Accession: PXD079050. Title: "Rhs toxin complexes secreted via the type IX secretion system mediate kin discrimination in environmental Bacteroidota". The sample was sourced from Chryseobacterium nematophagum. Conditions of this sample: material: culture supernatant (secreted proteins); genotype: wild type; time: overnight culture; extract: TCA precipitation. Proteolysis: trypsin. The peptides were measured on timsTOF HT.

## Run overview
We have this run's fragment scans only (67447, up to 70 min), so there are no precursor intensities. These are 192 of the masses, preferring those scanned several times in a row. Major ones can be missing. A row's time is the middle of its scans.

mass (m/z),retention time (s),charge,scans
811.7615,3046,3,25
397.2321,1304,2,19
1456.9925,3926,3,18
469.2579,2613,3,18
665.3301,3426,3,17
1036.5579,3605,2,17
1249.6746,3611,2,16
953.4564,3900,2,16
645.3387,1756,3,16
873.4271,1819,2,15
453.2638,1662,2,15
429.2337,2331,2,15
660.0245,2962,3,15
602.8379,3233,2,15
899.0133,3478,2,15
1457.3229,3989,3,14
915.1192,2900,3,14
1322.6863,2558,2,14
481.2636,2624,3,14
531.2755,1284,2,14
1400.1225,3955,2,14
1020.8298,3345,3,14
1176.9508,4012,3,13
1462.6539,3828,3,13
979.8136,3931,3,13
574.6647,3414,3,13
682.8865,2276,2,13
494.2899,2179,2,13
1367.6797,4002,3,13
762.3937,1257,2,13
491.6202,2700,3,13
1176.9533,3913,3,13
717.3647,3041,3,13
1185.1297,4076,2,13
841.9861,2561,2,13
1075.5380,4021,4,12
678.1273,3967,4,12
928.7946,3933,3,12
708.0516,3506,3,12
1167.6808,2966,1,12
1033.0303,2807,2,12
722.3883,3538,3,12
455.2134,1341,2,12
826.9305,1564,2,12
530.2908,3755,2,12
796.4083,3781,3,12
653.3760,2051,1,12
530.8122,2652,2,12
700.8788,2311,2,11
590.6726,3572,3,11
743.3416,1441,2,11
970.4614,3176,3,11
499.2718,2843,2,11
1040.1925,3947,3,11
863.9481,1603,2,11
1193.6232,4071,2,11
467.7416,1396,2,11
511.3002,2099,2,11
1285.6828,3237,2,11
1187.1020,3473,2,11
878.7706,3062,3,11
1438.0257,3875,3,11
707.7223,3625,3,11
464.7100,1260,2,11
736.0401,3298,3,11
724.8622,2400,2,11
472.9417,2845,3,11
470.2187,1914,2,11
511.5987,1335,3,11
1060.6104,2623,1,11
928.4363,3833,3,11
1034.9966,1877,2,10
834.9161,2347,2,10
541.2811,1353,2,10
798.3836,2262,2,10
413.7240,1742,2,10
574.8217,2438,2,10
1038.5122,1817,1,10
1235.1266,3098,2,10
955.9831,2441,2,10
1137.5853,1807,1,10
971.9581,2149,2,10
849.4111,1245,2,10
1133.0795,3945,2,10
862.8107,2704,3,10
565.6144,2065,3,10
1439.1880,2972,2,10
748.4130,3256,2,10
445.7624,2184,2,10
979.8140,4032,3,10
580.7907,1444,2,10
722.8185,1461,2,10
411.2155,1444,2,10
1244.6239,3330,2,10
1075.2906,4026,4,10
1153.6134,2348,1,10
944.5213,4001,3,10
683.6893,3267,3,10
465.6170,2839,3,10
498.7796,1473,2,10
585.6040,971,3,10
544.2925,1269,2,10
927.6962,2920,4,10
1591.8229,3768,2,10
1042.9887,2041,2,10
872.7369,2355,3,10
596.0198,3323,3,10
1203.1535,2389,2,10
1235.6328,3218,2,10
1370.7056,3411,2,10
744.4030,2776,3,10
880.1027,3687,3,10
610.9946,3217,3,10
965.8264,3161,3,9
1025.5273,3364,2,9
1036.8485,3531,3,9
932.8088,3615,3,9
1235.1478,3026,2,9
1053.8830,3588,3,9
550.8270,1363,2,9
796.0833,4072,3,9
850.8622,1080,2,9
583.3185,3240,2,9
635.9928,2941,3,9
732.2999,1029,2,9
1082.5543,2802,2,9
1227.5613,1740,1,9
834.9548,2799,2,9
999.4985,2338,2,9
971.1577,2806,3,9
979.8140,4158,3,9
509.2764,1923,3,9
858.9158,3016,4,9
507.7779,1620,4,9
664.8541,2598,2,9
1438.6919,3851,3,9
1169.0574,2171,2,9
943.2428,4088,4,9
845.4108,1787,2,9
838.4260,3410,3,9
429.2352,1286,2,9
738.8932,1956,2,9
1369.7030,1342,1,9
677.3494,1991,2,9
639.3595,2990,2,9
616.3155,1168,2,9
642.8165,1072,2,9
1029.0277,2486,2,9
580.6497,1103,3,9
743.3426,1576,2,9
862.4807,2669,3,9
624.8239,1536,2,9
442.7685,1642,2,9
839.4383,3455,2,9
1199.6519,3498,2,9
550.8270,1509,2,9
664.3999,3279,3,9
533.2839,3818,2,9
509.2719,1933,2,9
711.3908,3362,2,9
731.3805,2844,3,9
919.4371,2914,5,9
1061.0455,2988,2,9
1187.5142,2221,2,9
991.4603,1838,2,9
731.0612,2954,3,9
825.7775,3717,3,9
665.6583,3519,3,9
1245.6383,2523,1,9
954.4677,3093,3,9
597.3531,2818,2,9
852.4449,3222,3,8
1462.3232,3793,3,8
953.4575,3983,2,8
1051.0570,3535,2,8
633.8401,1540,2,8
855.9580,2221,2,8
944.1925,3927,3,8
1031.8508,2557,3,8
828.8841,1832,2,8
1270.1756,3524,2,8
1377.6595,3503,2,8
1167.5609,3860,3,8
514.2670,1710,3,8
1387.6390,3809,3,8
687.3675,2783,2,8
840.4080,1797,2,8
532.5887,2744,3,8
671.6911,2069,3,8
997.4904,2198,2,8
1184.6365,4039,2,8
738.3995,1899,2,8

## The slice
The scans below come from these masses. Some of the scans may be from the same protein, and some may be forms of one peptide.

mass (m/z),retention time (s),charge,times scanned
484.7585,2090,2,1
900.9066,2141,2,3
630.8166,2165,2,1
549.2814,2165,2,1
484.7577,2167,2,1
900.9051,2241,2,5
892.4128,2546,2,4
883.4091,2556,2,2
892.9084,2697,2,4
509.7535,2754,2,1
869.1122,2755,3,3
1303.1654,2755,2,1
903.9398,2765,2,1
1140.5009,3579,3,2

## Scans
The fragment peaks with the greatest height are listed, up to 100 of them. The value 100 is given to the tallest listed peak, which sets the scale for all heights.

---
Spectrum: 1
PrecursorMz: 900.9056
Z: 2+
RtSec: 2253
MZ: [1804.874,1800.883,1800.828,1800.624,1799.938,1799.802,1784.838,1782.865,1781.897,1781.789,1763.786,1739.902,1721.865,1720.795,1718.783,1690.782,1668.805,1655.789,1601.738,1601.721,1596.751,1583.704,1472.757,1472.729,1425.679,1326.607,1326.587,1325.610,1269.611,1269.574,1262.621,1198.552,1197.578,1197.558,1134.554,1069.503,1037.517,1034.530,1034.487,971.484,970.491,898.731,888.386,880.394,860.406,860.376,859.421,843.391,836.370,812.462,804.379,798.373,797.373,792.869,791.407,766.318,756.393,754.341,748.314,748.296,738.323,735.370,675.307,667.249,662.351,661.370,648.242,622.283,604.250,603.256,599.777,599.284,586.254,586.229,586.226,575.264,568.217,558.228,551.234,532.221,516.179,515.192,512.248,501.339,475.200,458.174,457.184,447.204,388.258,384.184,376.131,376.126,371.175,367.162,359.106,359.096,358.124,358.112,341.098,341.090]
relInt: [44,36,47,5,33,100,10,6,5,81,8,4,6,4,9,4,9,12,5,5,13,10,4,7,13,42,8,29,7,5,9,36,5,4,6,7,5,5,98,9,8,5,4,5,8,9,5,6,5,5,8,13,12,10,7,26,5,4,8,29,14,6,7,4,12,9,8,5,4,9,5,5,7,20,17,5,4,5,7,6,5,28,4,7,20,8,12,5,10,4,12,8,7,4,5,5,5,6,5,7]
Annotation:
662.351: y5
791.407: y6
1198.552: y9
599.777: y9(2+)
1269.574: y10
1326.607: y11
1425.679: y12
376.131: b3
475.200: b4
532.221: b5
603.256: b6
766.318: b7
971.484: y8-CH4SO
1134.554: y9-CH4SO
358.124: b3-H2O
359.106: b3-NH3
457.184: b4-H2O
458.174: b4-NH3
515.192: b5-NH3
586.229: b6-NH3
748.314: b7-H2O
447.204: a4
575.264: a6
738.323: a7
Matches:
* QSC(cam)VGAYPM(ox)EC(cam)LQ(deam)IK	20%
* QSC(cam)VGAYPM(ox)EC(cam)LQIK via the M+1 peak	10%
* something else	70%
The extra dalton could be deamidation or an isotope peak.

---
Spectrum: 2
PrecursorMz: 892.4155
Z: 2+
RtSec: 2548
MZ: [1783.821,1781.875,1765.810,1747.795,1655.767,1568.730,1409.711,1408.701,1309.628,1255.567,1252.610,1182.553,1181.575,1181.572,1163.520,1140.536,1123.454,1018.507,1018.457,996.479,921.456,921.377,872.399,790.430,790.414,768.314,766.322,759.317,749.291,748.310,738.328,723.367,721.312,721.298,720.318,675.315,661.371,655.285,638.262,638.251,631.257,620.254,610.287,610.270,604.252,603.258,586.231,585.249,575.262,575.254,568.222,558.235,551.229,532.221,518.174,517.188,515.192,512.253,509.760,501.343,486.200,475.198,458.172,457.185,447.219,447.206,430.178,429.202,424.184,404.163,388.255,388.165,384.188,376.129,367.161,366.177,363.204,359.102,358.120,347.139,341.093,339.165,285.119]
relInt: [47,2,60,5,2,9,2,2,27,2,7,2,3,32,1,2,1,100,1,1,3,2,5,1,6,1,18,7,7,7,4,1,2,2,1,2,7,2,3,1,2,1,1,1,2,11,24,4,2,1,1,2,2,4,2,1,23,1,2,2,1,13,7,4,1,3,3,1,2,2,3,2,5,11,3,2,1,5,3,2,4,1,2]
Annotation:
388.255: y3
501.343: y4
661.371: y5
790.414: y6
921.456: y7
1018.507: y8
509.760: y8(2+)
1181.572: y9
1252.610: y10
1309.628: y11
1408.701: y12
1568.730: y13
1655.767: y14
376.129: b3
475.198: b4
532.221: b5
603.258: b6
766.322: b7
1123.454: b10
358.120: b3-H2O
359.102: b3-NH3
457.185: b4-H2O
458.172: b4-NH3
515.192: b5-NH3
585.249: b6-H2O
586.231: b6-NH3
748.310: b7-H2O
749.291: b7-NH3
447.206: a4
575.262: a6
738.328: a7
1783.821: precursor
347.139: SC(cam)V internal
388.165: C(cam)VGA internal
404.163: SC(cam)VG internal
518.174: PMEC(cam) internal
631.257: PMEC(cam)L internal
759.317: PMEC(cam)LQ internal
1409.711: y12 iso1
Matches:
* QSC(cam)VGAYPMEC(cam)LQIK	99%

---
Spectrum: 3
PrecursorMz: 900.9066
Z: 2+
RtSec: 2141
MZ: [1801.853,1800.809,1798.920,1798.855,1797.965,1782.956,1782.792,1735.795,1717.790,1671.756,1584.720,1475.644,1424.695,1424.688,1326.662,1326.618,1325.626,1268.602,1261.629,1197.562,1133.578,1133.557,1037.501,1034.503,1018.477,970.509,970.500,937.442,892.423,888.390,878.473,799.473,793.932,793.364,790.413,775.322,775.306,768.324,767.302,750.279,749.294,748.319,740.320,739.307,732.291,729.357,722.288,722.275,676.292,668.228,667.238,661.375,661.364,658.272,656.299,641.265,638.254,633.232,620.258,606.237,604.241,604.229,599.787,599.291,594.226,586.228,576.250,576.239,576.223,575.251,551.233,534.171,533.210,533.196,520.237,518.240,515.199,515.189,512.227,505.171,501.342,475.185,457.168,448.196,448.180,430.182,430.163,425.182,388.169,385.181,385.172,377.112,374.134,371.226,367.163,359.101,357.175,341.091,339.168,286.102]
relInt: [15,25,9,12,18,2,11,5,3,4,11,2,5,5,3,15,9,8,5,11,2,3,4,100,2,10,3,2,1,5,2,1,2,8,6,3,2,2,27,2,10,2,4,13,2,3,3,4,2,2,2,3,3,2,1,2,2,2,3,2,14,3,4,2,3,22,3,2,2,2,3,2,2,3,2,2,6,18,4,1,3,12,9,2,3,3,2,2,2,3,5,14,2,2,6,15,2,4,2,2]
Compared with scan 2, the neutral mass is about 16.98 Da heavier. Recurring here: that scan's y4, y5 and y6.
Annotation:
501.342: y4
661.375: y5
790.413: y6
937.442: y7
1034.503: y8
1197.562: y9
599.291: y9(2+)
1268.602: y10
1325.626: y11
1424.688: y12
1584.720: y13
1671.756: y14
377.112: b3
533.196: b5
604.241: b6
767.302: b7
371.226: y3-NH3
970.500: y8-CH4SO
1261.629: y11-CH4SO
359.101: b3-H2O
515.189: b5-H2O
586.228: b6-H2O
749.294: b7-H2O
750.279: b7-NH3
739.307: a7
1800.809: precursor
534.171: PM(ox)EC(cam) internal
Matches:
* Q(deam)SC(cam)VGAYPM(ox)EC(cam)LQIK	99%

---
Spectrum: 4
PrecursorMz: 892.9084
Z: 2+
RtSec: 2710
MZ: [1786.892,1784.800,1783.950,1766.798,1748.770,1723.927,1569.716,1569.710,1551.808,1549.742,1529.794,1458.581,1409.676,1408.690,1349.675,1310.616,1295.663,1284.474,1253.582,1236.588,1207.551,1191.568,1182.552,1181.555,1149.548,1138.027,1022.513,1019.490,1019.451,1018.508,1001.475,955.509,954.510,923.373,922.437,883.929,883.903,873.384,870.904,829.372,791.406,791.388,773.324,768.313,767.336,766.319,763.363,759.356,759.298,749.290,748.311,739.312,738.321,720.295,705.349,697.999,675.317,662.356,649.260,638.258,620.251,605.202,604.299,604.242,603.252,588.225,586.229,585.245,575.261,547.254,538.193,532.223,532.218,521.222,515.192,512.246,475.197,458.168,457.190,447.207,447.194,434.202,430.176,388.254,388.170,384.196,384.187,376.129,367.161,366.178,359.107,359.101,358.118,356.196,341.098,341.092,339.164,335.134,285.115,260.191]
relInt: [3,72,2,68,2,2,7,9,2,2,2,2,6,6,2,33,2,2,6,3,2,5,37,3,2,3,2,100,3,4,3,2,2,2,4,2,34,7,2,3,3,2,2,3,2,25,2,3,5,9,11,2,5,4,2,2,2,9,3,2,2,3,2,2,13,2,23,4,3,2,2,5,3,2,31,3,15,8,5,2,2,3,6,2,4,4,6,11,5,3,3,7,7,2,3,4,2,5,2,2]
Compared with scan 2, this peptide measures about 0.99 Da heavier. Recurring here: that scan's b3, b4, b5, b6 and b7. Shifted by that mass: that scan's y5 to 662.356, y6 to 791.388, y7 to 922.437, y8 to 1019.490, y9 to 1182.552.
Annotation:
662.356: y5
791.388: y6
922.437: y7
1019.490: y8
1182.552: y9
1253.582: y10
1310.616: y11
1409.676: y12
705.349: y12(2+)
1569.710: y13
376.129: b3
475.197: b4
532.218: b5
603.252: b6
766.319: b7
1001.475: y8-H2O
358.118: b3-H2O
359.101: b3-NH3
457.190: b4-H2O
458.168: b4-NH3
515.192: b5-NH3
585.245: b6-H2O
586.229: b6-NH3
748.311: b7-H2O
749.290: b7-NH3
575.261: a6
738.321: a7
883.903: precursor-H2O(2+)
1784.800: precursor
Matches:
* QSC(cam)VGAYPMEC(cam)LQ(deam)IK	85%
* something else	15%

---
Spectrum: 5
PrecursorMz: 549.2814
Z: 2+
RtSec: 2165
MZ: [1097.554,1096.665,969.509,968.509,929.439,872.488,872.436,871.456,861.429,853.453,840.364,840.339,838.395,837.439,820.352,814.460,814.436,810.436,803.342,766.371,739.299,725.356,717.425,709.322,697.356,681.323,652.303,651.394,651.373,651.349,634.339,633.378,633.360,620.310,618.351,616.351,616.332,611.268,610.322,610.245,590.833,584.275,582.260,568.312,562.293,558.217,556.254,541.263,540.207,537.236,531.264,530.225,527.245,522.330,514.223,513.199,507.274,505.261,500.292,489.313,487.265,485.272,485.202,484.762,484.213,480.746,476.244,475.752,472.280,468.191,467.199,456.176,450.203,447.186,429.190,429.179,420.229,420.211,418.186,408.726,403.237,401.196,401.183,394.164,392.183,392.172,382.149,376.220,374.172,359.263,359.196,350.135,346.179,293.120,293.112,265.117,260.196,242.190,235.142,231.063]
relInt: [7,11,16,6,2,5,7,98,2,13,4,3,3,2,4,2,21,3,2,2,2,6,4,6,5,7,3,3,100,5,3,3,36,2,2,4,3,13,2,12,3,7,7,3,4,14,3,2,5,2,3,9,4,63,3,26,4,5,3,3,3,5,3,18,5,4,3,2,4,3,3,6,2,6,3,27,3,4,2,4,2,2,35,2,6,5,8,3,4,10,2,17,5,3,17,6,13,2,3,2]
Annotation:
260.196: y2
359.263: y3
522.330: y4
651.373: y5
814.436: y6
871.456: y7
968.509: y8
484.762: y8(2+)
447.186: b4
739.299: b6
633.360: y5-H2O
634.339: y5-NH3
853.453: y7-H2O
475.752: y8-H2O(2+)
476.244: y8-NH3(2+)
429.179: b4-H2O
558.217: b5-H2O
820.352: b7-H2O
1097.554: precursor
265.117: YE-CO internal
293.112: YE internal
350.135: GYE internal
374.172: EYV-H2O internal
392.183: EYV internal
456.176: YEY internal
513.199: GYEY internal
709.322: PGYEYV internal
Matches:
* EPGYEYVIK	85%
* EPGYEYVLK	10%
These differ only by I and L, which have the same mass.

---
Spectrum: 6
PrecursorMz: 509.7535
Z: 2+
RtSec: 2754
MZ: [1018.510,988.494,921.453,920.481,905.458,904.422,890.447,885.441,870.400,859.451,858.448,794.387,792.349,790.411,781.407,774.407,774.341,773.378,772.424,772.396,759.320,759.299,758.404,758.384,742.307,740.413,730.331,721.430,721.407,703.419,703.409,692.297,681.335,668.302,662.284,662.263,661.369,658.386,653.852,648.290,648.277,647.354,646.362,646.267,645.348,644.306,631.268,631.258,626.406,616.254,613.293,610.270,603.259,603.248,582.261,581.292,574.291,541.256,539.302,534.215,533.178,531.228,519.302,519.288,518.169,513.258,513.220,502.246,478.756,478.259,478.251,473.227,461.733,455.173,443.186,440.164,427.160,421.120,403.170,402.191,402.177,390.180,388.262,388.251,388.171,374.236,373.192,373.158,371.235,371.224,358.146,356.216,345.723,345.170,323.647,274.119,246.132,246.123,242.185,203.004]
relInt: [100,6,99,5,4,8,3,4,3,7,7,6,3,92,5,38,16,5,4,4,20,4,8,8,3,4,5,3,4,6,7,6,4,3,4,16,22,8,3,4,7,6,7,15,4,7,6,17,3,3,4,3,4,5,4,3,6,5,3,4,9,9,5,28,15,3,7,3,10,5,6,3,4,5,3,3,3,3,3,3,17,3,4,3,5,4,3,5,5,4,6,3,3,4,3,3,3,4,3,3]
Against scan 2, this peptide measures about 765.32 Da lighter. Shared peaks include that scan's y3, y5, y6 and y7.
Annotation:
388.251: y3
661.369: y5
790.411: y6
921.453: y7
358.146: b3
518.169: b4
631.258: b5
759.320: b6
242.185: y2-H2O
371.224: y3-NH3
772.396: y6-H2O
773.378: y6-NH3
904.422: y7-NH3
603.259: a5
1018.510: precursor
402.177: C(cam)LQ internal
421.120: MEC(cam) internal
Matches:
* PMEC(cam)LQIK	99%

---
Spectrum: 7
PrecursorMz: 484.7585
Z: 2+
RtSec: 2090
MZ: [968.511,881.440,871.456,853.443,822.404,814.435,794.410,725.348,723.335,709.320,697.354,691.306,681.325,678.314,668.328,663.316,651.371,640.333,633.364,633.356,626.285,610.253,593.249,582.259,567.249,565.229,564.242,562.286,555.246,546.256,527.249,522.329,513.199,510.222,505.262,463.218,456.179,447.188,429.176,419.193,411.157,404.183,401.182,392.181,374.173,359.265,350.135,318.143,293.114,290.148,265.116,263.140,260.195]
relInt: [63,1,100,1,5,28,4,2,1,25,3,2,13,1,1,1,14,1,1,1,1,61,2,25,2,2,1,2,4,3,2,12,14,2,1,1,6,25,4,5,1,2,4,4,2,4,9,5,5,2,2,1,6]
Compared with scan 5, the neutral mass is about 129.05 Da lighter. The peaks in common include scan 5's y2, y3, y4, y5, y6 and y7. Shifted by that mass: scan 5's b4 to 318.143 (b3 here), b6 to 610.253 (b5 here).
Annotation:
260.195: y2
359.265: y3
522.329: y4
651.371: y5
814.435: y6
871.456: y7
318.143: b3
447.188: b4
610.253: b5
709.320: b6
822.404: b7
633.364: y5-H2O
853.443: y7-H2O
429.176: b4-H2O
691.306: b6-H2O
290.148: a3
419.193: a4
582.259: a5
681.325: a6
794.410: a7
968.511: precursor
263.140: YV internal
265.116: YE-CO internal
293.114: YE internal
350.135: GYE internal
374.173: EYV-H2O internal
392.181: EYV internal
456.179: YEY internal
513.199: GYEY internal
555.246: YEYV internal
Matches:
* PGYEYVIK	85%
* PGYEYVLK	10%
These differ only by I and L, which have the same mass.

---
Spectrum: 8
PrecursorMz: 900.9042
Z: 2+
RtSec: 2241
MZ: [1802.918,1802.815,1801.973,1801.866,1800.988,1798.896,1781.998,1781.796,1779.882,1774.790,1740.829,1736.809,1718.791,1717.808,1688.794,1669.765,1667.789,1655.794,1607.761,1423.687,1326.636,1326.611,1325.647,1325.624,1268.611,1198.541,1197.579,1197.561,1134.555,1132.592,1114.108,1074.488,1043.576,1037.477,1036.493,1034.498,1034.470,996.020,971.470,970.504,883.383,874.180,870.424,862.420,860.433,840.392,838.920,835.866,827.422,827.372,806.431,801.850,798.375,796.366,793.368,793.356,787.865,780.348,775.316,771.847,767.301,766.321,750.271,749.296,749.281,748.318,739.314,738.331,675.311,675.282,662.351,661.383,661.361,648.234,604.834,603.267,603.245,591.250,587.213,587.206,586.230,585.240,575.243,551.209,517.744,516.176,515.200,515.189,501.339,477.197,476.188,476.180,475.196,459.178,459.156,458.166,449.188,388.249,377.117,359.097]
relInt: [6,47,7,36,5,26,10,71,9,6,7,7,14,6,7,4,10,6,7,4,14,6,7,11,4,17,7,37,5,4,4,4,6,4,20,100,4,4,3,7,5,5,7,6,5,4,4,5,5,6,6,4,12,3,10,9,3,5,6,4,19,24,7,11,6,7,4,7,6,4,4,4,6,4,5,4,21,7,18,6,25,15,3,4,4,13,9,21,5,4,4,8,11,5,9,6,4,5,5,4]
Annotation:
501.339: y4
661.361: y5
1034.498: y8
1197.561: y9
1268.611: y10
1325.624: y11
377.117: b3
476.180: b4
767.301: b7
970.504: y8-CH4SO
1607.761: y14-CH4SO
827.372: y14-H2O(2+)
359.097: b3-H2O
458.166: b4-H2O
459.156: b4-NH3
515.189: b5-H2O
516.176: b5-NH3
586.230: b6-H2O
587.213: b6-NH3
749.296: b7-H2O
750.271: b7-NH3
1326.636: y11 iso1
Matches:
* Q(deam)SC(cam)VGAYPM(ox)EC(cam)LQIK	30%
* something else	70%

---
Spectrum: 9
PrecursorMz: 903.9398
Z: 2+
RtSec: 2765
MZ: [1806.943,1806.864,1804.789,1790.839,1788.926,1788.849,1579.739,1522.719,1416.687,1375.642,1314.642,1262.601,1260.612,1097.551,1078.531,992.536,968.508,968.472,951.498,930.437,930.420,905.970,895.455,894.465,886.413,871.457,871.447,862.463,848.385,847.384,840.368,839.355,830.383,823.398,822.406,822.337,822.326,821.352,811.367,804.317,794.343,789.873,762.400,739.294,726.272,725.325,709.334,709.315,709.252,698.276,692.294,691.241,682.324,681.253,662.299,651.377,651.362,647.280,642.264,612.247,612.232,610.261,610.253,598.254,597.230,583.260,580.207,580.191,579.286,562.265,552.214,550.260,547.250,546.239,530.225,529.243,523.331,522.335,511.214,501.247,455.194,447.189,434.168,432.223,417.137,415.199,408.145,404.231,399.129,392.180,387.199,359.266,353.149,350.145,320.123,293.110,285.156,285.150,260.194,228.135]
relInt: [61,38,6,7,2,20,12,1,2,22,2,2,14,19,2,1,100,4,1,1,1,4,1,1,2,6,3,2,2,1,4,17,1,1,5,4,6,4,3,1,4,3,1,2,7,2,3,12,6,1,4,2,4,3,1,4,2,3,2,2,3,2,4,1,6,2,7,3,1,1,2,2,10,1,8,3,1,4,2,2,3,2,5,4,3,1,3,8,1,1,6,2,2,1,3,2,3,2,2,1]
Relative to scan 5, the neutral mass is about 709.32 Da heavier. The peaks in common include that scan's y2, y3, y4, y5, y7 and y8.
Annotation:
260.194: y2
359.266: y3
522.335: y4
651.377: y5
871.457: y7
968.508: y8
1097.551: y9
1260.612: y10
1375.642: y11
1522.719: y12
1579.739: y13
847.384: y14(2+)
228.135: b2
285.156: b3
432.223: b4
547.250: b5
839.355: b7
951.498: y8-NH3
415.199: b4-NH3
529.243: b5-H2O
530.225: b5-NH3
692.294: b6-H2O
821.352: b7-H2O
822.326: b7-NH3
404.231: a4
811.367: a7
1806.864: precursor
320.123: GFD internal
392.180: EYV internal
434.168: NGFD internal
447.189: YEPG internal
610.253: PGYEY internal
709.315: PGYEYV internal
Matches:
* INGFDYEPGYEYVIK	99%

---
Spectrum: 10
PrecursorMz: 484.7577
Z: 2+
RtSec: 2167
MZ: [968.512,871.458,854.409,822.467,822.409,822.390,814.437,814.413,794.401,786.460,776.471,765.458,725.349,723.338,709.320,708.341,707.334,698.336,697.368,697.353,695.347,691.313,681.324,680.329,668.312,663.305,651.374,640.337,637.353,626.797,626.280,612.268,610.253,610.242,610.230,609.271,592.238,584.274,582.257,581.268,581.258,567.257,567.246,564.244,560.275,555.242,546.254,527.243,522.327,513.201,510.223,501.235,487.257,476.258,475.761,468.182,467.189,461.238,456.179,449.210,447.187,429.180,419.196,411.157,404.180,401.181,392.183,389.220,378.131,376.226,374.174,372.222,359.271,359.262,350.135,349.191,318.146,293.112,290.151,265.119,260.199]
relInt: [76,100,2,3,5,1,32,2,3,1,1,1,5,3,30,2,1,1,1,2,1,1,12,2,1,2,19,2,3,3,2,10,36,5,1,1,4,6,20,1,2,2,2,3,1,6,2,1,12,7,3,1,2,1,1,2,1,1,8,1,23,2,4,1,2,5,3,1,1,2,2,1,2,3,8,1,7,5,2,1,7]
The same precursor as scan 7. Recurring here: that scan's b6, b7, y2, y3, y4, y5, y6 and y7.
Annotation:
260.199: y2
359.262: y3
522.327: y4
651.374: y5
814.437: y6
871.458: y7
318.146: b3
447.187: b4
610.253: b5
709.320: b6
822.409: b7
429.180: b4-H2O
592.238: b5-H2O
691.313: b6-H2O
290.151: a3
419.196: a4
582.257: a5
681.324: a6
968.512: precursor
265.119: YE-CO internal
293.112: YE internal
350.135: GYE internal
374.174: EYV-H2O internal
376.226: YVI internal
392.183: EYV internal
456.179: YEY internal
513.201: GYEY internal
555.242: YEYV internal
Matches:
* PGYEYVIK	85%
* PGYEYVLK	10%
These differ only by I and L, which have the same mass.

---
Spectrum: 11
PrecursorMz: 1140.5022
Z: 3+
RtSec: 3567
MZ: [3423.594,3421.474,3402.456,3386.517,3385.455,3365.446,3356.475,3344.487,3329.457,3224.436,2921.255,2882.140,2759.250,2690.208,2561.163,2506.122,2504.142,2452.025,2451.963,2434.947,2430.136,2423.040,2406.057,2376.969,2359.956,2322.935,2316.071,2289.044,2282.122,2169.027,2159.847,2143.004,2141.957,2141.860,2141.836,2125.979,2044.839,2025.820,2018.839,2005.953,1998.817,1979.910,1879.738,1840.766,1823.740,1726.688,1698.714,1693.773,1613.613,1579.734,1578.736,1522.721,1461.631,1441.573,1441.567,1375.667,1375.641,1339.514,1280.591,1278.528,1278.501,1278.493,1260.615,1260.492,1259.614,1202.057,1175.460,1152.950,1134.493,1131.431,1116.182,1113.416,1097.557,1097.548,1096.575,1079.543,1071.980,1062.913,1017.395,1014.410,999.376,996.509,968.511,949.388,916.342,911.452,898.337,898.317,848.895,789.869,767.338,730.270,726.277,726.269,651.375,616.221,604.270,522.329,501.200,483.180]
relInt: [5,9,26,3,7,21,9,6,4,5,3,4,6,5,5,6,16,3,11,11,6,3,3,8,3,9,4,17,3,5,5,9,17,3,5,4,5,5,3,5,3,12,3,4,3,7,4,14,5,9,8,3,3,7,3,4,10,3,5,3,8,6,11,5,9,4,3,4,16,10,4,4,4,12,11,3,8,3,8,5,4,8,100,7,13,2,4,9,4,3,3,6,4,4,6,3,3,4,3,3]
Compared with scan 9, the neutral mass is about 1612.62 Da heavier. Shared peaks include scan 9's y4, y5, y8, y9, y10, y11, y12 and y13. Moved by the same mass: scan 9's b2 to 1840.766 (b15 here), b4 to 2044.839 (b17 here), b5 to 2159.847 (b18 here), b7 to 2451.963 (b20 here).
Annotation:
522.329: y4
651.375: y5
968.511: y8
1097.548: y9
1260.615: y10
1375.641: y11
1522.721: y12
1579.734: y13
1693.773: y14
2141.957: y18
2289.044: y19
1202.057: y20(2+)
2504.142: y21
2690.208: y22
501.200: b4
616.221: b5
730.270: b6
916.342: b7
1017.395: b8
1131.431: b9
1278.501: b10
1441.567: b11
1613.613: b13
1726.688: b14
1840.766: b15
2044.839: b17
2159.847: b18
2322.935: b19
2451.963: b20
1079.543: y9-H2O
483.180: b4-H2O
898.337: b7-H2O
999.376: b8-H2O
1113.416: b9-H2O
1260.492: b10-H2O
1823.740: b15-NH3
1879.738: b16-H2O
2141.836: b18-H2O
2434.947: b20-NH3
1698.714: a14
1134.493: precursor-H2O(3+)
Matches:
* ENQEDNWTNFYDGINGFDYEPGYEYVIK	99%

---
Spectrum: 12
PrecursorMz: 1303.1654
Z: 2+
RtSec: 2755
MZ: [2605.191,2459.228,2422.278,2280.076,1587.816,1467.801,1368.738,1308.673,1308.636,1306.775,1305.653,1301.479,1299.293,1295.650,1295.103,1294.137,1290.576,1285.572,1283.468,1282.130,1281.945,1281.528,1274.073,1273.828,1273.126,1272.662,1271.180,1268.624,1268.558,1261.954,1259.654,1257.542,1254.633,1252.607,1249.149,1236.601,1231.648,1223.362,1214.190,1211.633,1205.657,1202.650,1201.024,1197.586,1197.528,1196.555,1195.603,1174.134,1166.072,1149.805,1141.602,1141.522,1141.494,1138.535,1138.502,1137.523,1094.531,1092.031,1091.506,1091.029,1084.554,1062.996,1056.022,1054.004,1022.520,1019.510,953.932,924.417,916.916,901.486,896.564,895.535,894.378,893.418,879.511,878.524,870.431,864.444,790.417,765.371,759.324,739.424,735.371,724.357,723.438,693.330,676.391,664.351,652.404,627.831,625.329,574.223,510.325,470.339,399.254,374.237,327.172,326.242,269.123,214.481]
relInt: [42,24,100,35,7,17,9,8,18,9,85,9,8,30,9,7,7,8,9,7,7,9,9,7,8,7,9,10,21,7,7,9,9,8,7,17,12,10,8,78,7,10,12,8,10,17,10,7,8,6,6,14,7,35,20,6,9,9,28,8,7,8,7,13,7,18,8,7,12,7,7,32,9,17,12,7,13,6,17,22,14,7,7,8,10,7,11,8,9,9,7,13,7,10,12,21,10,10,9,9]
Annotation:
790.417: y6
1252.607: y10
1091.029: y19(2+)
2280.076: y20
326.242: b3
1587.816: b15
2459.228: b22
1054.004: y18-NH3(2+)
676.391: b7-NH3
1294.137: precursor-H2O(2+)
Matches:
* VIIVGPNKQ(deam)SC(cam)VGAYPMEC(cam)LQIK	20%
* VIIVGPN(deam)KQSC(cam)VGAYPMEC(cam)LQIK	10%
* something else	70%
Localization is not certain.

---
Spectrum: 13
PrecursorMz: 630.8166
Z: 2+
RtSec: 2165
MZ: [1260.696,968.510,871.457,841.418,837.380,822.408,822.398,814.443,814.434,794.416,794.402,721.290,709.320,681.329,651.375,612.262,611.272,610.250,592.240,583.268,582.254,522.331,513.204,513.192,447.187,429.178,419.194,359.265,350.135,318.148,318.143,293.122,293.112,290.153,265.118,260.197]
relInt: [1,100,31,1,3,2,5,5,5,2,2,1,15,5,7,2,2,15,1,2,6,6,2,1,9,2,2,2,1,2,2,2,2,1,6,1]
Against scan 5, this peptide measures about 163.07 Da heavier. Shared peaks include that scan's y2, y3, y4, y5, y6, y7 and y8. Moved by the same mass: that scan's b4 to 610.250 (b5 here).
Annotation:
260.197: y2
359.265: y3
522.331: y4
651.375: y5
814.434: y6
871.457: y7
968.510: y8
293.112: b2
447.187: b4
610.250: b5
429.178: b4-H2O
592.240: b5-H2O
265.118: a2
419.194: a4
582.254: a5
318.143: PGY internal
350.135: GYE internal
709.320: PGYEYV internal
Matches:
* YEPGYEYVIK	85%
* YEPGYEYVLK	10%
These differ only by I and L, which have the same mass.

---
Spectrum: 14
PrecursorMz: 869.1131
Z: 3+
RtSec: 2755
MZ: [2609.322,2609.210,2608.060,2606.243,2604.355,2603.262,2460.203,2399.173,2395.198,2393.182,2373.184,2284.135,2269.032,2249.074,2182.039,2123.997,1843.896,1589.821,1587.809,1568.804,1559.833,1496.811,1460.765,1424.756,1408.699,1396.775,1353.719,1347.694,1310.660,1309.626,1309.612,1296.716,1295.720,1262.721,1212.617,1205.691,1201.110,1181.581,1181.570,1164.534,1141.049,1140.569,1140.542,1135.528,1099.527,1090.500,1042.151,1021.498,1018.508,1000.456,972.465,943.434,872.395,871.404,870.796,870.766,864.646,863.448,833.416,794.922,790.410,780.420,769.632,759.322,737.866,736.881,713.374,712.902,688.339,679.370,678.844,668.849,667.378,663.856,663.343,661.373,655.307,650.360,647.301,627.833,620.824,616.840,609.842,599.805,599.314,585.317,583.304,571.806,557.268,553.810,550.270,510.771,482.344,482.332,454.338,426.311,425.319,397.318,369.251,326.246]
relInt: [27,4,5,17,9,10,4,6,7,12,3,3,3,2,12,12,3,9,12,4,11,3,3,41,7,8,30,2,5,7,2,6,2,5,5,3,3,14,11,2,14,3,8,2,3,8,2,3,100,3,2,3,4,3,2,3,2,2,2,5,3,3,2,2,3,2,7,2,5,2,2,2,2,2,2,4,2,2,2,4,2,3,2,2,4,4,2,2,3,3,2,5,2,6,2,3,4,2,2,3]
Relative to scan 2, this peptide measures about 821.50 Da heavier. The peaks in common include scan 2's y5, y6, y8, y9, y11 and y12. Shifted by that mass: that scan's b4 to 1296.716 (b12 here), b5 to 1353.719 (b13 here), b6 to 1424.756 (b14 here), b7 to 1587.809 (b15 here).
Annotation:
661.373: y5
790.410: y6
1018.508: y8
1181.570: y9
1309.626: y11
655.307: y11(2+)
1408.699: y12
2123.997: y18
1140.542: y20(2+)
2393.182: y21
326.246: b3
425.319: b4
482.332: b5
599.314: b11(2+)
1296.716: b12
1353.719: b13
1424.756: b14
1587.809: b15
1164.534: y9-NH3
668.849: b13-NH3(2+)
397.318: a4
454.338: a5
1559.833: a15
863.448: precursor-NH3(3+)
759.322: PMEC(cam)LQ internal
1141.049: y20(2+) iso1
Matches:
* VIIVGPNKQ(deam)SC(cam)VGAYPMEC(cam)LQIK	55%
* VIIVGPN(deam)KQSC(cam)VGAYPMEC(cam)LQIK	40%
Localization is not certain.

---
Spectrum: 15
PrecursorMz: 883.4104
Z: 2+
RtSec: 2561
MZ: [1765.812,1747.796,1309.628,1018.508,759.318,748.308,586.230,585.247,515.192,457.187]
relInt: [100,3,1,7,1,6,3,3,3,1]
Annotation:
1018.508: y8
1309.628: y11
457.187: b4
585.247: b6
748.308: b7
1765.812: precursor
Matches:
* QS(-h2o)C(cam)VGAYPMEC(cam)LQIK	35%
* something else	65%

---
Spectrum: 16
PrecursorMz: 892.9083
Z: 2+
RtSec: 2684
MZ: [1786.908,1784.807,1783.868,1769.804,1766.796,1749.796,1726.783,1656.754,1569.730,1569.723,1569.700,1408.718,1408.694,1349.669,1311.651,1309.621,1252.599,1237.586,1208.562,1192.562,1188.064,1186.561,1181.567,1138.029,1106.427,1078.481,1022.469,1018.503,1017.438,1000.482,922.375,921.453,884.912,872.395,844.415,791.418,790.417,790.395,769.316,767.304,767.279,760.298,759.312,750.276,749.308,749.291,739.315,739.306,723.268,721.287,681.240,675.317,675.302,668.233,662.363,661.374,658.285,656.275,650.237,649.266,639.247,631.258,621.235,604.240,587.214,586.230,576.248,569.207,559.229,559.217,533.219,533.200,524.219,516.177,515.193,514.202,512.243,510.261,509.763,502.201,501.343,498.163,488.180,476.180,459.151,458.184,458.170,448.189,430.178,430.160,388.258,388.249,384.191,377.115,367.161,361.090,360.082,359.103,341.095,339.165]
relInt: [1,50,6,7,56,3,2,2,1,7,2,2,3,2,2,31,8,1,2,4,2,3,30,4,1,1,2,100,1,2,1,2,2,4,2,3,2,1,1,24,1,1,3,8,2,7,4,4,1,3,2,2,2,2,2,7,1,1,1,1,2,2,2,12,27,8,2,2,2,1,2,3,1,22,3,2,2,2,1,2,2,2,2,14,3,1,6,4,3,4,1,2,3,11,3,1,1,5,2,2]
Annotation: none made
Matches: none found

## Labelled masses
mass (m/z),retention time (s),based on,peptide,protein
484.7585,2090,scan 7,PGYEYVIK,DUF4377 domain-containing protein (A0A3M7L7L4)
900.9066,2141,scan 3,Q(deam)SC(cam)VGAYPM(ox)EC(cam)LQIK,DUF4377 domain-containing protein (A0A3M7L7L4)
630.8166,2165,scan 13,YEPGYEYVIK,DUF4377 domain-containing protein (A0A3M7L7L4)
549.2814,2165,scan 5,EPGYEYVIK,DUF4377 domain-containing protein (A0A3M7L7L4)
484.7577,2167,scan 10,PGYEYVIK,DUF4377 domain-containing protein (A0A3M7L7L4)
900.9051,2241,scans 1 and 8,Q(deam)SC(cam)VGAYPM(ox)EC(cam)LQIK (only a guess),"DUF4377 domain-containing protein (A0A3M7L7L4), if the peptide is right"
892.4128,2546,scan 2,QSC(cam)VGAYPMEC(cam)LQIK,DUF4377 domain-containing protein (A0A3M7L7L4)
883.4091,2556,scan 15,QS(-h2o)C(cam)VGAYPMEC(cam)LQIK (only a guess),"DUF4377 domain-containing protein (A0A3M7L7L4), if the peptide is right"
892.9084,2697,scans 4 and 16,QSC(cam)VGAYPMEC(cam)LQ(deam)IK,DUF4377 domain-containing protein (A0A3M7L7L4)
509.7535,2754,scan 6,PMEC(cam)LQIK,DUF4377 domain-containing protein (A0A3M7L7L4)
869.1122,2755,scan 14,VIIVGPNKQ(deam)SC(cam)VGAYPMEC(cam)LQIK (site uncertain),DUF4377 domain-containing protein (A0A3M7L7L4)
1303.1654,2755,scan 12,VIIVGPNKQ(deam)SC(cam)VGAYPMEC(cam)LQIK (only a guess),"DUF4377 domain-containing protein (A0A3M7L7L4), if the peptide is right"
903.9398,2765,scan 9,INGFDYEPGYEYVIK,DUF4377 domain-containing protein (A0A3M7L7L4)
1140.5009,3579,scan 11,ENQEDNWTNFYDGINGFDYEPGYEYVIK,DUF4377 domain-containing protein (A0A3M7L7L4)

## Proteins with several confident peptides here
- Scans 2, 3, 4, 5, 6, 7, 9, 10, 11, 13 and 14: 8 peptides of DUF4377 domain-containing protein (D1632_14285, A0A3M7L7L4). These scans cover residues 57-107 of its 136 residues. Scans 1, 8, 12 and 15 may belong here too.